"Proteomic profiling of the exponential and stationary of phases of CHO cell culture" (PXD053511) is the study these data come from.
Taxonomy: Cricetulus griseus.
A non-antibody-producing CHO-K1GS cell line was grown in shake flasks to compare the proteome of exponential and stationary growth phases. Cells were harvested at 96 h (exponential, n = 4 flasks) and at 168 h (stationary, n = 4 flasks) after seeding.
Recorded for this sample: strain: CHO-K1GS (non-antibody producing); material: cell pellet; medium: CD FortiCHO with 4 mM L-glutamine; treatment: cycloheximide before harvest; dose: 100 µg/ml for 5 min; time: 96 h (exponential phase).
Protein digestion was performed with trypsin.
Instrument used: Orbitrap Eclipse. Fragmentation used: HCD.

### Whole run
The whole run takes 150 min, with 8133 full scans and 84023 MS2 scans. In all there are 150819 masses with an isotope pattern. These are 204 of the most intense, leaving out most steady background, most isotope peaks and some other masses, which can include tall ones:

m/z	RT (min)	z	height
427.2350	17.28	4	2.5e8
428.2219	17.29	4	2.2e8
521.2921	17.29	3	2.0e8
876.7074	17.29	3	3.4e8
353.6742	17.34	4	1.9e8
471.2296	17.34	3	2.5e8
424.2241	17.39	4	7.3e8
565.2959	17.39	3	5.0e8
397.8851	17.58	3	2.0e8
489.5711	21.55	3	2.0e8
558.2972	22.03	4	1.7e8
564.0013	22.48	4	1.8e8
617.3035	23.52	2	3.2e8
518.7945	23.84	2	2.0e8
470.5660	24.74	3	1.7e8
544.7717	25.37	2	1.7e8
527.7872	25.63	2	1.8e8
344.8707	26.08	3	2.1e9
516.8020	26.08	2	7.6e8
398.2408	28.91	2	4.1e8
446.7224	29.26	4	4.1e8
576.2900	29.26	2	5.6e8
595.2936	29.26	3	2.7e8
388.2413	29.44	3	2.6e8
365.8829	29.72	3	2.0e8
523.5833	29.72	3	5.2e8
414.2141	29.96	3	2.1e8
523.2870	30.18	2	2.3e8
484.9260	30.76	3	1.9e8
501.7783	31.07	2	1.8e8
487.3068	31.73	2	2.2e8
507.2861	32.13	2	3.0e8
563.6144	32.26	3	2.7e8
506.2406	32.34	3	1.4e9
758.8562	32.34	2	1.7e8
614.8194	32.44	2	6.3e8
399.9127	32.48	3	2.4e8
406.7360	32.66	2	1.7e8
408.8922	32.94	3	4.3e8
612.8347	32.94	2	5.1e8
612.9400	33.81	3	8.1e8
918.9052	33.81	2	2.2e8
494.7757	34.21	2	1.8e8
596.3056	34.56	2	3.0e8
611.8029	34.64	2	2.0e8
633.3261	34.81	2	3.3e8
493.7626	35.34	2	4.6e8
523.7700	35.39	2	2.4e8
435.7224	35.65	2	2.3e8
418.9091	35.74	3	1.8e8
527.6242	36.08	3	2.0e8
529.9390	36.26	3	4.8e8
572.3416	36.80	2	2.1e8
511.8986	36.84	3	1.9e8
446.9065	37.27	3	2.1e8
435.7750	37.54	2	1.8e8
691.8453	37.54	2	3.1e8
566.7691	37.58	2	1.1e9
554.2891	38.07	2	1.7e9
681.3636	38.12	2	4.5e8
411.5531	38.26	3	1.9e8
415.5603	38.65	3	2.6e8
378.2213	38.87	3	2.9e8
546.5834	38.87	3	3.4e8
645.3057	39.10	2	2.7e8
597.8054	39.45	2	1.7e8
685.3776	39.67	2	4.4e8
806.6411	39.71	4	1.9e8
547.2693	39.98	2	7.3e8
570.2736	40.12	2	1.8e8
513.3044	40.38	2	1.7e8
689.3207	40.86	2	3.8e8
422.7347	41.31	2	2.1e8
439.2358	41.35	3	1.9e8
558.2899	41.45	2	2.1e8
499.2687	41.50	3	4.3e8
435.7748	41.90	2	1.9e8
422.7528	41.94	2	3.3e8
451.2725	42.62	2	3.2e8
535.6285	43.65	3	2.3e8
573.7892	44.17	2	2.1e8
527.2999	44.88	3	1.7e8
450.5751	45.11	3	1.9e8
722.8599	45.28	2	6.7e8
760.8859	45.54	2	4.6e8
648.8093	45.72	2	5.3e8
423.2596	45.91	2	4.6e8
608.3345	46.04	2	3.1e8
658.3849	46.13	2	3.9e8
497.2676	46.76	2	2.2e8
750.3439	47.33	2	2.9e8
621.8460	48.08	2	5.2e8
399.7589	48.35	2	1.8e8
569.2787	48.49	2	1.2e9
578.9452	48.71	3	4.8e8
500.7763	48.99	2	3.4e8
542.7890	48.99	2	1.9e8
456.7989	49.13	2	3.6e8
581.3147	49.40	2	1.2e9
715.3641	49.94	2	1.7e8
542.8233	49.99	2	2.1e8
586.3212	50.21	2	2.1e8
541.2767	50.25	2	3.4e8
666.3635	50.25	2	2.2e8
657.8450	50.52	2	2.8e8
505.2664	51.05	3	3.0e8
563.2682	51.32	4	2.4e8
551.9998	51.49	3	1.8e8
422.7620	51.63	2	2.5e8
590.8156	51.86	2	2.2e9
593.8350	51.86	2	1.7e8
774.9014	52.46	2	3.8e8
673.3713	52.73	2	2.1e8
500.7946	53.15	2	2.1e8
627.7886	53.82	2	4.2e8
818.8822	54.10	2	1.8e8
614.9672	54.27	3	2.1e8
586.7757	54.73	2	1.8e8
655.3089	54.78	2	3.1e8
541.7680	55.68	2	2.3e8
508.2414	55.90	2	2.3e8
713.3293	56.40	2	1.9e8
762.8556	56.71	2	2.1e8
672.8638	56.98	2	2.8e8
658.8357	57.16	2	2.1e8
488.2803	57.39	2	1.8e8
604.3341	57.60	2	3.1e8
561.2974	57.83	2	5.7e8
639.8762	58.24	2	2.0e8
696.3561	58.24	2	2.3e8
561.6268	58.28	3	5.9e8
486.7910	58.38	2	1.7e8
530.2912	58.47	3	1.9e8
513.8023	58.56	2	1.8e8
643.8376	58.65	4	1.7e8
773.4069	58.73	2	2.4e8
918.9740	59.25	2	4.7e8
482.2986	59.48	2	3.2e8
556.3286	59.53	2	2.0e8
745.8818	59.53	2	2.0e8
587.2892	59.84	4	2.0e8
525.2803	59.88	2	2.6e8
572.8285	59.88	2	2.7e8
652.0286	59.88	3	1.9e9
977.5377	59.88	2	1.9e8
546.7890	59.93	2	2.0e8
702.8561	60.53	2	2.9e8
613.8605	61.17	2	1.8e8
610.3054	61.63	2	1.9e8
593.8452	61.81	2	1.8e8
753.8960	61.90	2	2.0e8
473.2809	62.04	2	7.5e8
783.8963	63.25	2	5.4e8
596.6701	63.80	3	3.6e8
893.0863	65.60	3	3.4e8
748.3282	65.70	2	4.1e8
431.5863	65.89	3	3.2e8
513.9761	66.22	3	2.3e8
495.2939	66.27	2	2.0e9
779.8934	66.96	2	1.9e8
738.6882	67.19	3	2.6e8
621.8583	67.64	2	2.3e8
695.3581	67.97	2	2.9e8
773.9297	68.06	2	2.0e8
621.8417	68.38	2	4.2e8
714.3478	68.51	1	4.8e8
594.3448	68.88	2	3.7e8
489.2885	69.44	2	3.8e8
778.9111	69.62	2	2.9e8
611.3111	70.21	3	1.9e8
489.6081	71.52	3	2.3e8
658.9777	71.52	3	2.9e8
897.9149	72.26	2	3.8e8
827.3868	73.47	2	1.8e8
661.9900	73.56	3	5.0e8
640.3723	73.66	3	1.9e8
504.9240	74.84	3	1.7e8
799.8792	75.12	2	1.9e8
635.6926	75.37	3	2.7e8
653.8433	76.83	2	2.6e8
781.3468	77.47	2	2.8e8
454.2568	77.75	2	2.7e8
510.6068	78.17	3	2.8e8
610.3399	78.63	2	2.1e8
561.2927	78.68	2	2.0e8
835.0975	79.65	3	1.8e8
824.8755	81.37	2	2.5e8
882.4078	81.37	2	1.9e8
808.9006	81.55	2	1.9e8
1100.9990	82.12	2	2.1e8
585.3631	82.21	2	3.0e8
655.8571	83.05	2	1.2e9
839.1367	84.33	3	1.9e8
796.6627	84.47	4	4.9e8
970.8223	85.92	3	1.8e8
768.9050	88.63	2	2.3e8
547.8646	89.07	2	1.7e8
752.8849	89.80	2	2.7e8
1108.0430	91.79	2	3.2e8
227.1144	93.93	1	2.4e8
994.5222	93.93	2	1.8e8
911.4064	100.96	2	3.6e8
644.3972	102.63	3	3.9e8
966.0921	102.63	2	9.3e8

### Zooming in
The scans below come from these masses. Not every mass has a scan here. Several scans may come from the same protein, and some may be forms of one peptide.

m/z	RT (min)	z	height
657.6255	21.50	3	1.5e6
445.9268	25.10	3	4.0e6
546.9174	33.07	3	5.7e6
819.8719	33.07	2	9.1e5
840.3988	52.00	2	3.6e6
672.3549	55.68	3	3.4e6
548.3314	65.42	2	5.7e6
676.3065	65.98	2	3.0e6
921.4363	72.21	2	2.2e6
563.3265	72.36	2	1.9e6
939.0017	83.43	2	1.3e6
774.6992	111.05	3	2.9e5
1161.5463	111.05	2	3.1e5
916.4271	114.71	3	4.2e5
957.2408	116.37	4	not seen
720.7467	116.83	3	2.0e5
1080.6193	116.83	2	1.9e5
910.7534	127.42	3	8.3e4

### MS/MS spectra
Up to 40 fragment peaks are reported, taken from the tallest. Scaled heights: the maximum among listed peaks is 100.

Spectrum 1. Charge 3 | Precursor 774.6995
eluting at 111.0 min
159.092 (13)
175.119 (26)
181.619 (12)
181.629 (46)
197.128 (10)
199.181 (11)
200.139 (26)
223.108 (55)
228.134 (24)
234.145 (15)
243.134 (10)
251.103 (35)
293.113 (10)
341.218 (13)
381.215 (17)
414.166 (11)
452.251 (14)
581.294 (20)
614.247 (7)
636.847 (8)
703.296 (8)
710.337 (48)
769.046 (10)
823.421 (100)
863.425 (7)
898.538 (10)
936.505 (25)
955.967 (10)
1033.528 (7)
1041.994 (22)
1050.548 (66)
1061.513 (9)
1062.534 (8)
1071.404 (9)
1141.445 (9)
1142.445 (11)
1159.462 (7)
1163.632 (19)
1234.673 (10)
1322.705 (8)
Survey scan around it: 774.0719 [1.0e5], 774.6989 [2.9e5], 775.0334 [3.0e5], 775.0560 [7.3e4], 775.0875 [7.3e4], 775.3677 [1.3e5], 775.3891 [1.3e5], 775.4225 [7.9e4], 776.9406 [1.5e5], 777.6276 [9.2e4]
Annotation: y2 234.145; y3 381.215; y4 452.251; y5 581.294; y6 710.337; y7 823.421; y8 936.505; y9 1050.548; y10 1163.632; y11 1234.673; b2 251.103; b3 414.166; b5 614.247; b11 1159.462; y9-17 1033.528; b11-18 1141.445; a2 223.108; int(IN-28) 200.139; int(IN) 228.134; int(IE) 243.134; int(YE) 293.113; int(INI) 341.218; b11-18 iso1 1142.445
Sequences that fit:
  SYYEANDSASAINIIEEAFSK, very high, 99%

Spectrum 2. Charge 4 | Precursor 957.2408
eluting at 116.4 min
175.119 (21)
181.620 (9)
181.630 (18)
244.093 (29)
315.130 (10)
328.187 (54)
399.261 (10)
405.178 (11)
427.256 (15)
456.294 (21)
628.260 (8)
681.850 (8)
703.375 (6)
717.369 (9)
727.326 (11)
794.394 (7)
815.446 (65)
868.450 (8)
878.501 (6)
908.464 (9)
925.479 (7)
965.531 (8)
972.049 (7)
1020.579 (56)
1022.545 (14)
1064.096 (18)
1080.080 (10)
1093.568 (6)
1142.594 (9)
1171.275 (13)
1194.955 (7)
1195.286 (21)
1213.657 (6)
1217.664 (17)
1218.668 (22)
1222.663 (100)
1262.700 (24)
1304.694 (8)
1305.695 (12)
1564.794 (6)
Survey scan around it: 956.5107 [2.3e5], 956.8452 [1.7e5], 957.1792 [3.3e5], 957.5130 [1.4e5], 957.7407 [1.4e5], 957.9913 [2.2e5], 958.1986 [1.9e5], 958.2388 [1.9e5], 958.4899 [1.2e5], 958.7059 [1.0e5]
Annotation: y1 175.119; y4 456.294; y12(2+) 703.375; y30(3+) 1171.275; y31(3+) 1194.955; b2 244.093; b3 315.130; y18-17(2+) 1022.545; y31(3+) iso1 1195.286
Sequences that fit:
  DQASSLC[Carbamidomethyl]PWPHYLLPDTNVLLHQIDVLEDPAIR, low, 60%
  none of these, low, 40%

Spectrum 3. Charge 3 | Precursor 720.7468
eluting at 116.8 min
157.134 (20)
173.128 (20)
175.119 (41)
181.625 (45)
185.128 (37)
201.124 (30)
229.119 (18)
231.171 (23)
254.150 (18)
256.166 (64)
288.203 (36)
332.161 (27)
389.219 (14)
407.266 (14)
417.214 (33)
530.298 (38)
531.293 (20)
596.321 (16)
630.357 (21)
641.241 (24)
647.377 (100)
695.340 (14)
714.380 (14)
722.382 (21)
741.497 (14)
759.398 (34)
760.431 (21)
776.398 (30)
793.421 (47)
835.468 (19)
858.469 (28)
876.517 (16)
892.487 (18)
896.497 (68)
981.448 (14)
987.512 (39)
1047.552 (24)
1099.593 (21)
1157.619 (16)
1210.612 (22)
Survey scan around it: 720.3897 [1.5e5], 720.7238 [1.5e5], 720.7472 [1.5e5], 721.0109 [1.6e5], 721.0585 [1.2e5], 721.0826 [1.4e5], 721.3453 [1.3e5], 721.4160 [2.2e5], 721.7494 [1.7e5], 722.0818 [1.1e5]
Annotation: y1 175.119; y2 288.203; y6 759.398; y7 858.469; y8 987.512; y10 1157.619; y16(2+) 896.497; b2 185.128; b3 256.166; a2 157.134; int(PPLV) 407.266
Sequences that fit:
  ALALPPLVVEGIEVDQLDLR, high, 90%

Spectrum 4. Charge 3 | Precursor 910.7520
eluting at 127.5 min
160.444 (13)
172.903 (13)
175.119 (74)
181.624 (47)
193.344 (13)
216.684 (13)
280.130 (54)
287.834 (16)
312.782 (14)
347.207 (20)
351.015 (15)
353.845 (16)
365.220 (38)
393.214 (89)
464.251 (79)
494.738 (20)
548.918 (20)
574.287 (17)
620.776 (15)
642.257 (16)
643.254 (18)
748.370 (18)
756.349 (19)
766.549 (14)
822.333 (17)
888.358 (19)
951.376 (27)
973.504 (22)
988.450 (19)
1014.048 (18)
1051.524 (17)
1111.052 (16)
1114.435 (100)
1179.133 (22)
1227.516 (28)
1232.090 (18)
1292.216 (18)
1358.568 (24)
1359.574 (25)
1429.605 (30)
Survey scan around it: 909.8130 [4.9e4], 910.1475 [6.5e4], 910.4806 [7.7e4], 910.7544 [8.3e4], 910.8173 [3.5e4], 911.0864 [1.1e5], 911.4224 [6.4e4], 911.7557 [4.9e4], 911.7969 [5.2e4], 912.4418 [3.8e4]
Annotation: y7 822.333; y8 951.376; y9 1114.435; y10 1227.516; y11 1358.568; y12 1429.605; b3 280.130; b4 393.214; b5 464.251; b7 756.349; a4 365.220; int(PLAYE) 574.287; y11 iso1 1359.574
Sequences that fit:
  [Gln->pyro-Glu]-QAPLAYEPFSTLAMIYEDQGDMEK, high, 90%

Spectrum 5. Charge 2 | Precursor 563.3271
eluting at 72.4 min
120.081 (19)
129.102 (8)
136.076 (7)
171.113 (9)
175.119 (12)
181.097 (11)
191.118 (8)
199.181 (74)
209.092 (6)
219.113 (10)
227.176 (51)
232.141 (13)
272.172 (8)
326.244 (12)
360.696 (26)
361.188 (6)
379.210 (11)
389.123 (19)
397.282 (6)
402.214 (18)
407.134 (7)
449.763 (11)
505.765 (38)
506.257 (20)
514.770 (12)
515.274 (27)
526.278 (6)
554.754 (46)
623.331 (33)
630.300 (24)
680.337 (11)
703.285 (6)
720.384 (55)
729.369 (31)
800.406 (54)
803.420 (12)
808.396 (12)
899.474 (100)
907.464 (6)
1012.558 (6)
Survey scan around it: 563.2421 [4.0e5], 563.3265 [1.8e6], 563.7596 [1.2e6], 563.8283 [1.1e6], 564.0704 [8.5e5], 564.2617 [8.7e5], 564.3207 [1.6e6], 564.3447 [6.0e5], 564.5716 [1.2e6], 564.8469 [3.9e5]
Annotation: y1 175.119; y2 272.172; y4 515.274; y5 630.300; y6 729.369; y7 800.406; y8 899.474; y9 1012.558; b2 227.176; b3 326.244; b4 397.282; a2 199.181; int(VA) 171.113
Sequences that fit:
  IIVAVDGWPR, very high, 99%

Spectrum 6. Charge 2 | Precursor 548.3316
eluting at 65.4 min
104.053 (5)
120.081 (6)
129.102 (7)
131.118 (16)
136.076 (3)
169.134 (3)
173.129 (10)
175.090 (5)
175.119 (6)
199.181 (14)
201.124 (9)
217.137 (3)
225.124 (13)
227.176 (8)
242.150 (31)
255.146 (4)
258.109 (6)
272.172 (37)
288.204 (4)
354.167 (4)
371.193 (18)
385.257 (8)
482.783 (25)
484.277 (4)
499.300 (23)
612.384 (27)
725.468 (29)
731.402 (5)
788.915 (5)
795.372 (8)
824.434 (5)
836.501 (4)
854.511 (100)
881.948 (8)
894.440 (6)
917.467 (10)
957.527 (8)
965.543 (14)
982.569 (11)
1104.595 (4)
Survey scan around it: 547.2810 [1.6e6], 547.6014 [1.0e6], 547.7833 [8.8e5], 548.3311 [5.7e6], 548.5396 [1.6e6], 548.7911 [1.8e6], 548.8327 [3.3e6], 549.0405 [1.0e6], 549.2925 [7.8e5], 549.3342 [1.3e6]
Annotation: y1 175.119; y2 272.172; y3 385.257; y4 499.300; y5 612.384; y6 725.468; y7 854.511; y8 982.569; b2 242.150; b3 371.193; b4 484.277; y2-17 255.146; y7-18 836.501; y8-17 965.543; y8-18(2+) 482.783; b2-17 225.124; b3-17 354.167; int(LL-28) 199.181; int(LL) 227.176; int(QE) 258.109
Sequences that fit:
  IQELLNLPR, very high, 99%

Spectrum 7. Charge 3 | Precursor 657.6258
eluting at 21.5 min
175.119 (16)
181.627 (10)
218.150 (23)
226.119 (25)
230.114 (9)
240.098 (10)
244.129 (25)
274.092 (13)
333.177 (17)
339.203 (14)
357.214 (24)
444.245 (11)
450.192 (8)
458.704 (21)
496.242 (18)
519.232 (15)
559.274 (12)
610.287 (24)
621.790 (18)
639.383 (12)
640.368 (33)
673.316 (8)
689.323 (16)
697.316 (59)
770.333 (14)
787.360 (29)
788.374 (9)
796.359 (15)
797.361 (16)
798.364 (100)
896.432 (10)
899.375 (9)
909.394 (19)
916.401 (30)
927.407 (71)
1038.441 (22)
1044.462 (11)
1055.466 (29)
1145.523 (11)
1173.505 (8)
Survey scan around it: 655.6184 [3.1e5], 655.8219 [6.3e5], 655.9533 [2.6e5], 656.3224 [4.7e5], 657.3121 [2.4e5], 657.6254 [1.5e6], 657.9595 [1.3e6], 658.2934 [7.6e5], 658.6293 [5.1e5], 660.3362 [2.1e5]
Annotation: y2 218.150; y3 333.177; y4 496.242; y5 610.287; y6 697.316; y7 798.364; y8 927.407; y9 1055.466; b2 244.129; b3 357.214; b4 444.245; b5 559.274; b6 673.316; b7 787.360; b8 916.401; b8(2+) 458.704; b9 1044.462; b10 1173.505; y8-18 909.394; y9-17 1038.441; y9-18(2+) 519.232; b2-18 226.119; b3-18 339.203; b7-17 770.333; b8-17 899.375; b8-17(2+) 450.192
Sequences that fit:
  DKISDNNEQETSNYDAK, very high, 99%

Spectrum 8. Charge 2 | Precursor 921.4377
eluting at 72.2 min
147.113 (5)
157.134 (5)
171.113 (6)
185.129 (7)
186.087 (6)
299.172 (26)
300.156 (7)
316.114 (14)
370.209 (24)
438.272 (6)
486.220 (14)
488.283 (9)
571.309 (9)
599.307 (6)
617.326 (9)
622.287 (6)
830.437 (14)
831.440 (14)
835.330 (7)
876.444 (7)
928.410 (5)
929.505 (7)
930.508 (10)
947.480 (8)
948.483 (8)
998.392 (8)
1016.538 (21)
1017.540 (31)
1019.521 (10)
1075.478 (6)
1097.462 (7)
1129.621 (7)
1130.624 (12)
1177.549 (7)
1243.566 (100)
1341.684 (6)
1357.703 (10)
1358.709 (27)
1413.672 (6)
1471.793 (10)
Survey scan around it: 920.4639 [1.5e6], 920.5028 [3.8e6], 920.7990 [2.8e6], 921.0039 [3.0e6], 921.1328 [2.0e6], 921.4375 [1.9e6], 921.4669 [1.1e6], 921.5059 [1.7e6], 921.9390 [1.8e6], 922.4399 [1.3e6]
Annotation: y1 147.113; y7 928.410; y8 1075.478; y10 1243.566; y10(2+) 622.287; y12 1413.672; b2 171.113; b3 300.156; b5 486.220; b6 599.307; a6 571.309; int(EEG) 316.114
Sequences that fit:
  AVEEGIPAFTC[Carbamidomethyl]EEYVK, very high, 99%
Probable co-eluting peptide: ALNALNNLSVNVENQVK, 2+, precursor 920.50. Ions: b2 185.129; b3 299.172; b4 370.209; y4 488.283; y5 617.326; y7 830.437; y8 929.505; y9 1016.538; y10 1129.621; y12 1357.703

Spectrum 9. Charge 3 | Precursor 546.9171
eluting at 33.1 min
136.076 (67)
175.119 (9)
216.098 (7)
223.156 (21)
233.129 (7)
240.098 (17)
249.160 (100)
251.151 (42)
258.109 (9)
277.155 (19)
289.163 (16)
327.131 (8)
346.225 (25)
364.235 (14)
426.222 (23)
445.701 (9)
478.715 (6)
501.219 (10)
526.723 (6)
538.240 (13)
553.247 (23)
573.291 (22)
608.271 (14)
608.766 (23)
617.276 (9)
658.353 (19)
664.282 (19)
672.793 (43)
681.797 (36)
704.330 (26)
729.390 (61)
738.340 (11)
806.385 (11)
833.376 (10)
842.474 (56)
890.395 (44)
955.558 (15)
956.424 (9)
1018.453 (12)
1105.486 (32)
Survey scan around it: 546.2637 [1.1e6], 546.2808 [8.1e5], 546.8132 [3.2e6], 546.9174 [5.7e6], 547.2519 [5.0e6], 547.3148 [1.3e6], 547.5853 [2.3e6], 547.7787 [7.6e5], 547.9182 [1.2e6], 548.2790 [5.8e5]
Annotation: y1 175.119; y2 289.163; y3 426.222; y4 573.291; y5 704.330; y6 833.376; y7 890.395; y7(2+) 445.701; y8 1018.453; y9 1105.486; y9(2+) 553.247; y10(2+) 617.276; y11(2+) 681.797; y12(2+) 738.340; b2 277.155; y8-17(2+) 501.219; y10-18(2+) 608.271; y10-17(2+) 608.766; y11-18(2+) 672.793; a2 249.160; int(QS) 216.098; int(EQ-18) 240.098; int(EQ) 258.109; Imm-Y 136.076
Sequences that fit:
  YIEQSQGEMFHNR, very high, 99%
Probable co-eluting peptide: HLLPVETQR, 2+, precursor 546.81. Ions: b2 251.151; b3 364.235; y6 729.390; y7 842.474; y8 955.558

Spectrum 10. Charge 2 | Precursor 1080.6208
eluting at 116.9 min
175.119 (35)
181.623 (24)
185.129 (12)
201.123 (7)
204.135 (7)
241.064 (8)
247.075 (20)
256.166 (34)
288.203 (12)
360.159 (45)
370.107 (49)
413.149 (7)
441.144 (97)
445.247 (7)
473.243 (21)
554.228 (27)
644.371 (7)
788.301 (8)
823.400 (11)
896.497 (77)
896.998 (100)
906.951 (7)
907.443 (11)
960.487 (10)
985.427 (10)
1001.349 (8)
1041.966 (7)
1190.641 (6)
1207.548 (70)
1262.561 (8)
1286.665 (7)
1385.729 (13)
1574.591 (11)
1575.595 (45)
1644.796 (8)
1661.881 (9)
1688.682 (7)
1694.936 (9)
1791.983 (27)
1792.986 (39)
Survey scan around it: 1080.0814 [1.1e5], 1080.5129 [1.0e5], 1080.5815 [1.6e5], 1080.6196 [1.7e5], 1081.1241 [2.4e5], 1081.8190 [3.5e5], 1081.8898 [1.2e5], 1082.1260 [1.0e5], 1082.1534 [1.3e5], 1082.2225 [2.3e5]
The same neutral mass as scan 3, in a different charge state and at about the same time. Shared peaks include that scan's b2, b3, y1, y2 and y16(2+).
Annotation: y1 175.119; y2 288.203; y5 644.371; y11 1286.665; y12 1385.729; y15 1694.936; y16 1791.983; y16(2+) 896.497; b2 185.129; b3 256.166; y16(2+) iso1 896.998; y16 iso1 1792.986
Sequences that fit:
  ALALPPLVVEGIEVDQLDLR, high, 90%

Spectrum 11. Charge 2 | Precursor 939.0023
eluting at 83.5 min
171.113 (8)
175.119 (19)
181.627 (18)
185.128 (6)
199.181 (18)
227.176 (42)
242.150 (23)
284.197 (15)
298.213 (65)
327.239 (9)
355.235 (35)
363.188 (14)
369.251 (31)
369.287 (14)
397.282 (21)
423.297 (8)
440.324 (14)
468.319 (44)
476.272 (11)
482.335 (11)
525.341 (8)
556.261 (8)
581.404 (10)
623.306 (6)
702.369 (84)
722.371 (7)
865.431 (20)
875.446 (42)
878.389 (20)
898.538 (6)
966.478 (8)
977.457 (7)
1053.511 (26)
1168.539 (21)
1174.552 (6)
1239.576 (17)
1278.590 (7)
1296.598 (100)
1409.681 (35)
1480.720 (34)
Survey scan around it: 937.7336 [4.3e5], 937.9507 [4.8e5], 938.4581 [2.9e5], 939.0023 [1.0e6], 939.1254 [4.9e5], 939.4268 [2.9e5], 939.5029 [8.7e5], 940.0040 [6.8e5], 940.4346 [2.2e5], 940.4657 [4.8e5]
Annotation: y3 363.188; y4 476.272; y6 702.369; y7 865.431; y8 966.478; y9 1053.511; y10 1168.539; y11 1239.576; y12 1296.598; y13 1409.681; y14 1480.720; b2 227.176; b3 298.213; b4 397.282; b5 468.319; b6 581.404; y12-18 1278.590; a2 199.181; a4 369.287; a5 440.324; int(AV) 171.113; int(LA) 185.128; int(AVA) 242.150; int(LAV) 284.197; int(LAVA) 355.235; int(PELTD) 556.261
Sequences that fit:
  LLAVAIGADSTYPELTDK, very high, 99%

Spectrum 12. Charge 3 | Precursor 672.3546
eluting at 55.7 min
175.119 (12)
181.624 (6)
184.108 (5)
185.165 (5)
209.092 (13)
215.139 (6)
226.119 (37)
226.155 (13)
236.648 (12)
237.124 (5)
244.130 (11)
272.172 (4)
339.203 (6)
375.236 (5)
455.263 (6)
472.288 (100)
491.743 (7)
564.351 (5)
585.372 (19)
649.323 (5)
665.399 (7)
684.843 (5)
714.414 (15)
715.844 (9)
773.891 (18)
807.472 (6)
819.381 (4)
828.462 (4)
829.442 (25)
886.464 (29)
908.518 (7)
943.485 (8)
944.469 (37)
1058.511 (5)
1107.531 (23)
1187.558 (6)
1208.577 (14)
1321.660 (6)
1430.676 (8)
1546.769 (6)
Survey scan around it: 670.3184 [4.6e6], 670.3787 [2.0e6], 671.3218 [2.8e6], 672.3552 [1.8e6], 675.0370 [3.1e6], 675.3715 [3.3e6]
Annotation: y1 175.119; y3 375.236; y4 472.288; y4(2+) 236.648; y5 585.372; y6 714.414; y7 829.442; y8 944.469; y9 1107.531; y10 1208.577; y11 1321.660; y13 1546.769; y13(2+) 773.891; y15(2+) 886.464; b2 244.130; b7 807.472; b8 908.518; b12 1430.676; b12(2+) 715.844; y4-17 455.263; b2-18 226.119; int(LT) 215.139; int(KP) 226.155; int(PQL) 339.203; int(PKPQL) 564.351; int(PKPQLT) 665.399
Sequences that fit:
  DKPKPQLTYDDEIPSLR, very high, 99%

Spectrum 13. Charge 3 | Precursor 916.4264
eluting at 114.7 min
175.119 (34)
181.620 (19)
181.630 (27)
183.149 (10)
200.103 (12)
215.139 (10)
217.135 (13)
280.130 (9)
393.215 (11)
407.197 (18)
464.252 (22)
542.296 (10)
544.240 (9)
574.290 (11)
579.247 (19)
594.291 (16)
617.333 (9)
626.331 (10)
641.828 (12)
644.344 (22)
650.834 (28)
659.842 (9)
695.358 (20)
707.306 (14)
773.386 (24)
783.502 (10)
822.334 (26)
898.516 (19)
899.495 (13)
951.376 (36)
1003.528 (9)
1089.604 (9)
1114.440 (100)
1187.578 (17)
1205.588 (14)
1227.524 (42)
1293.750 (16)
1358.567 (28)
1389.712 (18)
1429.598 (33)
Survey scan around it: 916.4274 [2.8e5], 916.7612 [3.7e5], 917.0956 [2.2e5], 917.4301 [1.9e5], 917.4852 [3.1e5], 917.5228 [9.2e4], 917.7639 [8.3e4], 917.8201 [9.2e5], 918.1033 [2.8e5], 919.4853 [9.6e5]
Against scan 4, the neutral mass is about 17.02 Da heavier. The peaks in common include scan 4's y7, y8, y9, y10, y11 and y12. Moved by the same mass: that scan's b7 to 773.386.
Annotation: y3 407.197; y5 579.247; y6 707.306; y7 822.334; y8 951.376; y9 1114.440; y10 1227.524; y11 1358.567; y12 1429.598; b2 200.103; b6 644.344; b7 773.386; b11 1205.588; b13 1389.712; b3-17 280.130; b4-17 393.215; b5-17 464.252; b6-18 626.331; b11-18 1187.578; int(TL) 215.139; int(PLAYE) 574.290; int(PFSTLA) 617.333
Sequences that fit:
  QAPLAYEPFSTLAMIYEDQGDMEK, very high, 99%

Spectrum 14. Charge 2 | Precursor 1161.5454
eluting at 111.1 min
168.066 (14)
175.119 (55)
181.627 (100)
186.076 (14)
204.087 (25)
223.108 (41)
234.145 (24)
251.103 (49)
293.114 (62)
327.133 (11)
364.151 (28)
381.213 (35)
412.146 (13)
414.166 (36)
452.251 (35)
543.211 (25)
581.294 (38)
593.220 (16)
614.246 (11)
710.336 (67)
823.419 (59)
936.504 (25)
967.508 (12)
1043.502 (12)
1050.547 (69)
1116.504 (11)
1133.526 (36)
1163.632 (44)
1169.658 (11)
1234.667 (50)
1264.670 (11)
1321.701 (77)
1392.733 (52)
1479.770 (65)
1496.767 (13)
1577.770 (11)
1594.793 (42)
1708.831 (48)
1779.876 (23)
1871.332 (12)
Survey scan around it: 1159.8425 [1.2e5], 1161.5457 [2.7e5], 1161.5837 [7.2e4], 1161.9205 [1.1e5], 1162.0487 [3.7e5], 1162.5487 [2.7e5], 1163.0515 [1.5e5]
The same neutral mass as scan 1, at another charge and at about the same time. The peaks in common include scan 1's y4, y5, y6, y7, y8, y9, y10 and y11.
Annotation: y2 234.145; y3 381.213; y4 452.251; y5 581.294; y6 710.336; y7 823.419; y8 936.504; y9 1050.547; y10 1163.632; y11 1234.667; y12 1321.701; y13 1392.733; y14 1479.770; y15 1594.793; y16 1708.831; y17 1779.876; b2 251.103; b3 414.166; b4 543.211; b5 614.246; y15-17 1577.770; a2 223.108; int(YE) 293.114; int(YY) 327.133; int(YEA) 364.151
Sequences that fit:
  SYYEANDSASAINIIEEAFSK, very high, 99%

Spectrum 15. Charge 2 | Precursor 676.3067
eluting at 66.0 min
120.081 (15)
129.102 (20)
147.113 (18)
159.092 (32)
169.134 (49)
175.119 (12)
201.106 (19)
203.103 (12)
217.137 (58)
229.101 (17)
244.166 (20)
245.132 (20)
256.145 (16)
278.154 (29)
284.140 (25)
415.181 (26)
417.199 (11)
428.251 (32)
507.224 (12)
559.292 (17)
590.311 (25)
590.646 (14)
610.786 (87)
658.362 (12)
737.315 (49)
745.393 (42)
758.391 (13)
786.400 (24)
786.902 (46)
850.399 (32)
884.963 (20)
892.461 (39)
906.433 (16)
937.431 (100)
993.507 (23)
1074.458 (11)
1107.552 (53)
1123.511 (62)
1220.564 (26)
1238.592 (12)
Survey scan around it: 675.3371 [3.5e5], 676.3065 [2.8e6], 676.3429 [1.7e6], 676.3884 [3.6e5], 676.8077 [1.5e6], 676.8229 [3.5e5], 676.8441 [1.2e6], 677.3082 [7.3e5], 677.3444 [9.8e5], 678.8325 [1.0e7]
Annotation: y1 147.113; y2 278.154; y4 507.224; y6 737.315; y7 850.399; y8 937.431; y9 1123.511; y10 1220.564; y10(2+) 610.786; b2 229.101; b3 415.181; b9 1074.458; y1-18 129.102; a2 201.106; int(PW-28) 256.145; int(PW) 284.140; Imm-W 159.092
Sequences that fit:
  MPWSITENDMK, very high, 99%

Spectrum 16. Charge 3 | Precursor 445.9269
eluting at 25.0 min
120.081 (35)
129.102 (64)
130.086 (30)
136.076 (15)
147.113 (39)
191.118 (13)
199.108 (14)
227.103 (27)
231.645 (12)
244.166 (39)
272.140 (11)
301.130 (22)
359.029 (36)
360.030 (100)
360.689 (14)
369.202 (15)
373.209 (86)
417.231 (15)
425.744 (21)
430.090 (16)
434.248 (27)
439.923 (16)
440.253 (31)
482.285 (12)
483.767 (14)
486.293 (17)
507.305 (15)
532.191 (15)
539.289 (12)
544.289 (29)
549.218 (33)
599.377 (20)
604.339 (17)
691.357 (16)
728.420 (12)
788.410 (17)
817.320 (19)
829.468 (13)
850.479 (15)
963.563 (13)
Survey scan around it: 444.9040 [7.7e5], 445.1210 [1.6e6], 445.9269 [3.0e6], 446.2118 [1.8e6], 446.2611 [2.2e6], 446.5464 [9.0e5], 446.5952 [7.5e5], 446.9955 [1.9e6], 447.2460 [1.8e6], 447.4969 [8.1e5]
Annotation: y1 147.113; y3 373.209; y4 486.293; y5 599.377; y6 728.420; y7 829.468; y8(2+) 483.767; y10(2+) 604.339; b4 507.305; b6(2+) 369.202; b7 850.479; b7(2+) 425.744; b8 963.563; b8(2+) 482.285; y1-18 129.102; y1-17 130.086; y9-17(2+) 539.289; b6-17(2+) 360.689; b7-17(2+) 417.231; prec-18(3+) 439.923; prec-17(3+) 440.253; int(PE-28) 199.108; int(PE) 227.103
Sequences that fit:
  KLQHTELLPEK, very high, 99%

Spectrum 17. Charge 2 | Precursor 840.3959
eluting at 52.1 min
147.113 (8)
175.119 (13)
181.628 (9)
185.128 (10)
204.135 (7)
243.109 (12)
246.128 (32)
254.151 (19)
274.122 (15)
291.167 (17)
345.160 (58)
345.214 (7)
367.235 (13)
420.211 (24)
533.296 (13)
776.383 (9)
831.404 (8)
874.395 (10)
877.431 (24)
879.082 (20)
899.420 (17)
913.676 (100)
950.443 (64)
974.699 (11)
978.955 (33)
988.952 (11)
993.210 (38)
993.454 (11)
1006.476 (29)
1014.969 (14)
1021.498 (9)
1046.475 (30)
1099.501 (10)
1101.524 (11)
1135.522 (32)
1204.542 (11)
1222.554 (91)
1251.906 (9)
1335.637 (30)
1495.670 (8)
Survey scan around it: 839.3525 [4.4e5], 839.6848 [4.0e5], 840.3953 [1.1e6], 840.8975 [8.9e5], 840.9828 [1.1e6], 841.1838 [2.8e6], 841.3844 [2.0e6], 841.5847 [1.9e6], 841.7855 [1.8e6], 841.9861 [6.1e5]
Annotation: y1 147.113; y2 204.135; y3 291.167; y4 420.211; y5 533.296; y7 776.383; y8 877.431; y9 1006.476; y10 1135.522; y11 1222.554; y12 1335.637; y13 1495.670; b2 185.128; b3 345.160; y11-18 1204.542; prec-18(2+) 831.404; int(C[Carbamidomethyl]L-28) 246.128; int(C[Carbamidomethyl]L) 274.122
Sequences that fit:
  LAC[Carbamidomethyl]LSEETNEIESGK, very high, 99%

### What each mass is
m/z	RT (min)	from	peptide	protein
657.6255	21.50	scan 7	DKISDNNEQETSNYDAK	Gtf3c3
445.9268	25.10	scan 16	KLQHTELLPEK	Protein O-glucosyltransferase 1 (A0A061I158)
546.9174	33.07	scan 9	YIEQSQGEMFHNR	Protein O-glucosyltransferase 1 (A0A061I158)
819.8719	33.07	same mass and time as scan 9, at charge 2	YIEQSQGEMFHNR	Protein O-glucosyltransferase 1 (A0A061I158)
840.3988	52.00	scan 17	LAC[Carbamidomethyl]LSEETNEIESGK	Exosome complex exonuclease RRP44 (A0A8C2MWB4)
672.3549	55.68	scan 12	DKPKPQLTYDDEIPSLR	Exosome complex exonuclease RRP44 (A0A8C2MWB4)
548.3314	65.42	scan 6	IQELLNLPR	Protein O-glucosyltransferase 1 (A0A061I158)
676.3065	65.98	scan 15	MPWSITENDMK	Exosome complex exonuclease RRP44 (A0A8C2MWB4)
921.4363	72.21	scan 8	AVEEGIPAFTC[Carbamidomethyl]EEYVK	Exosome complex exonuclease RRP44 (A0A8C2MWB4)
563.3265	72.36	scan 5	IIVAVDGWPR	Exosome complex exonuclease RRP44 (A0A8C2MWB4)
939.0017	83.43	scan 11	LLAVAIGADSTYPELTDK	Exosome complex exonuclease RRP44 (A0A8C2MWB4)
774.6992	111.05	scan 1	SYYEANDSASAINIIEEAFSK	Gtf3c3
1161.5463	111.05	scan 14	SYYEANDSASAINIIEEAFSK	Gtf3c3
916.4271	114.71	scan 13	QAPLAYEPFSTLAMIYEDQGDMEK	Gtf3c3
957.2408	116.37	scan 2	DQASSLC[Carbamidomethyl]PWPHYLLPDTNVLLHQIDVLEDPAIR (uncertain)	Exosome complex exonuclease RRP44 (A0A8C2MWB4), if the peptide is right
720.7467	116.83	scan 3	ALALPPLVVEGIEVDQLDLR	Gtf3c3
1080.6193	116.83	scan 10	ALALPPLVVEGIEVDQLDLR	Gtf3c3
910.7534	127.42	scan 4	[Gln->pyro-Glu]-QAPLAYEPFSTLAMIYEDQGDMEK	Gtf3c3

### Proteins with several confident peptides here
- Scans 1, 3, 4, 7, 10, 13 and 14: 4 peptides of General transcription factor 3C polypeptide 3 (Gtf3c3, G3IKV5). These scans cover residues 175-198, 296-316, 591-607 and 834-853 of its 883 residues.
- Scans 5, 8, 11, 12, 15 and 17: 6 peptides of Exosome complex exonuclease RRP44 (A0A8C2MWB4). These scans cover residues 184-199, 211-225, 398-407, 455-465, 790-807 and 879-895 of its 958 residues. Scan 2 may belong here too.
- Scans 6, 9 and 16: 3 peptides of Protein O-glucosyltransferase 1 (H671_4g13180, A0A061I158). These scans cover residues 287-299, 399-409 and 426-434 of its 445 residues.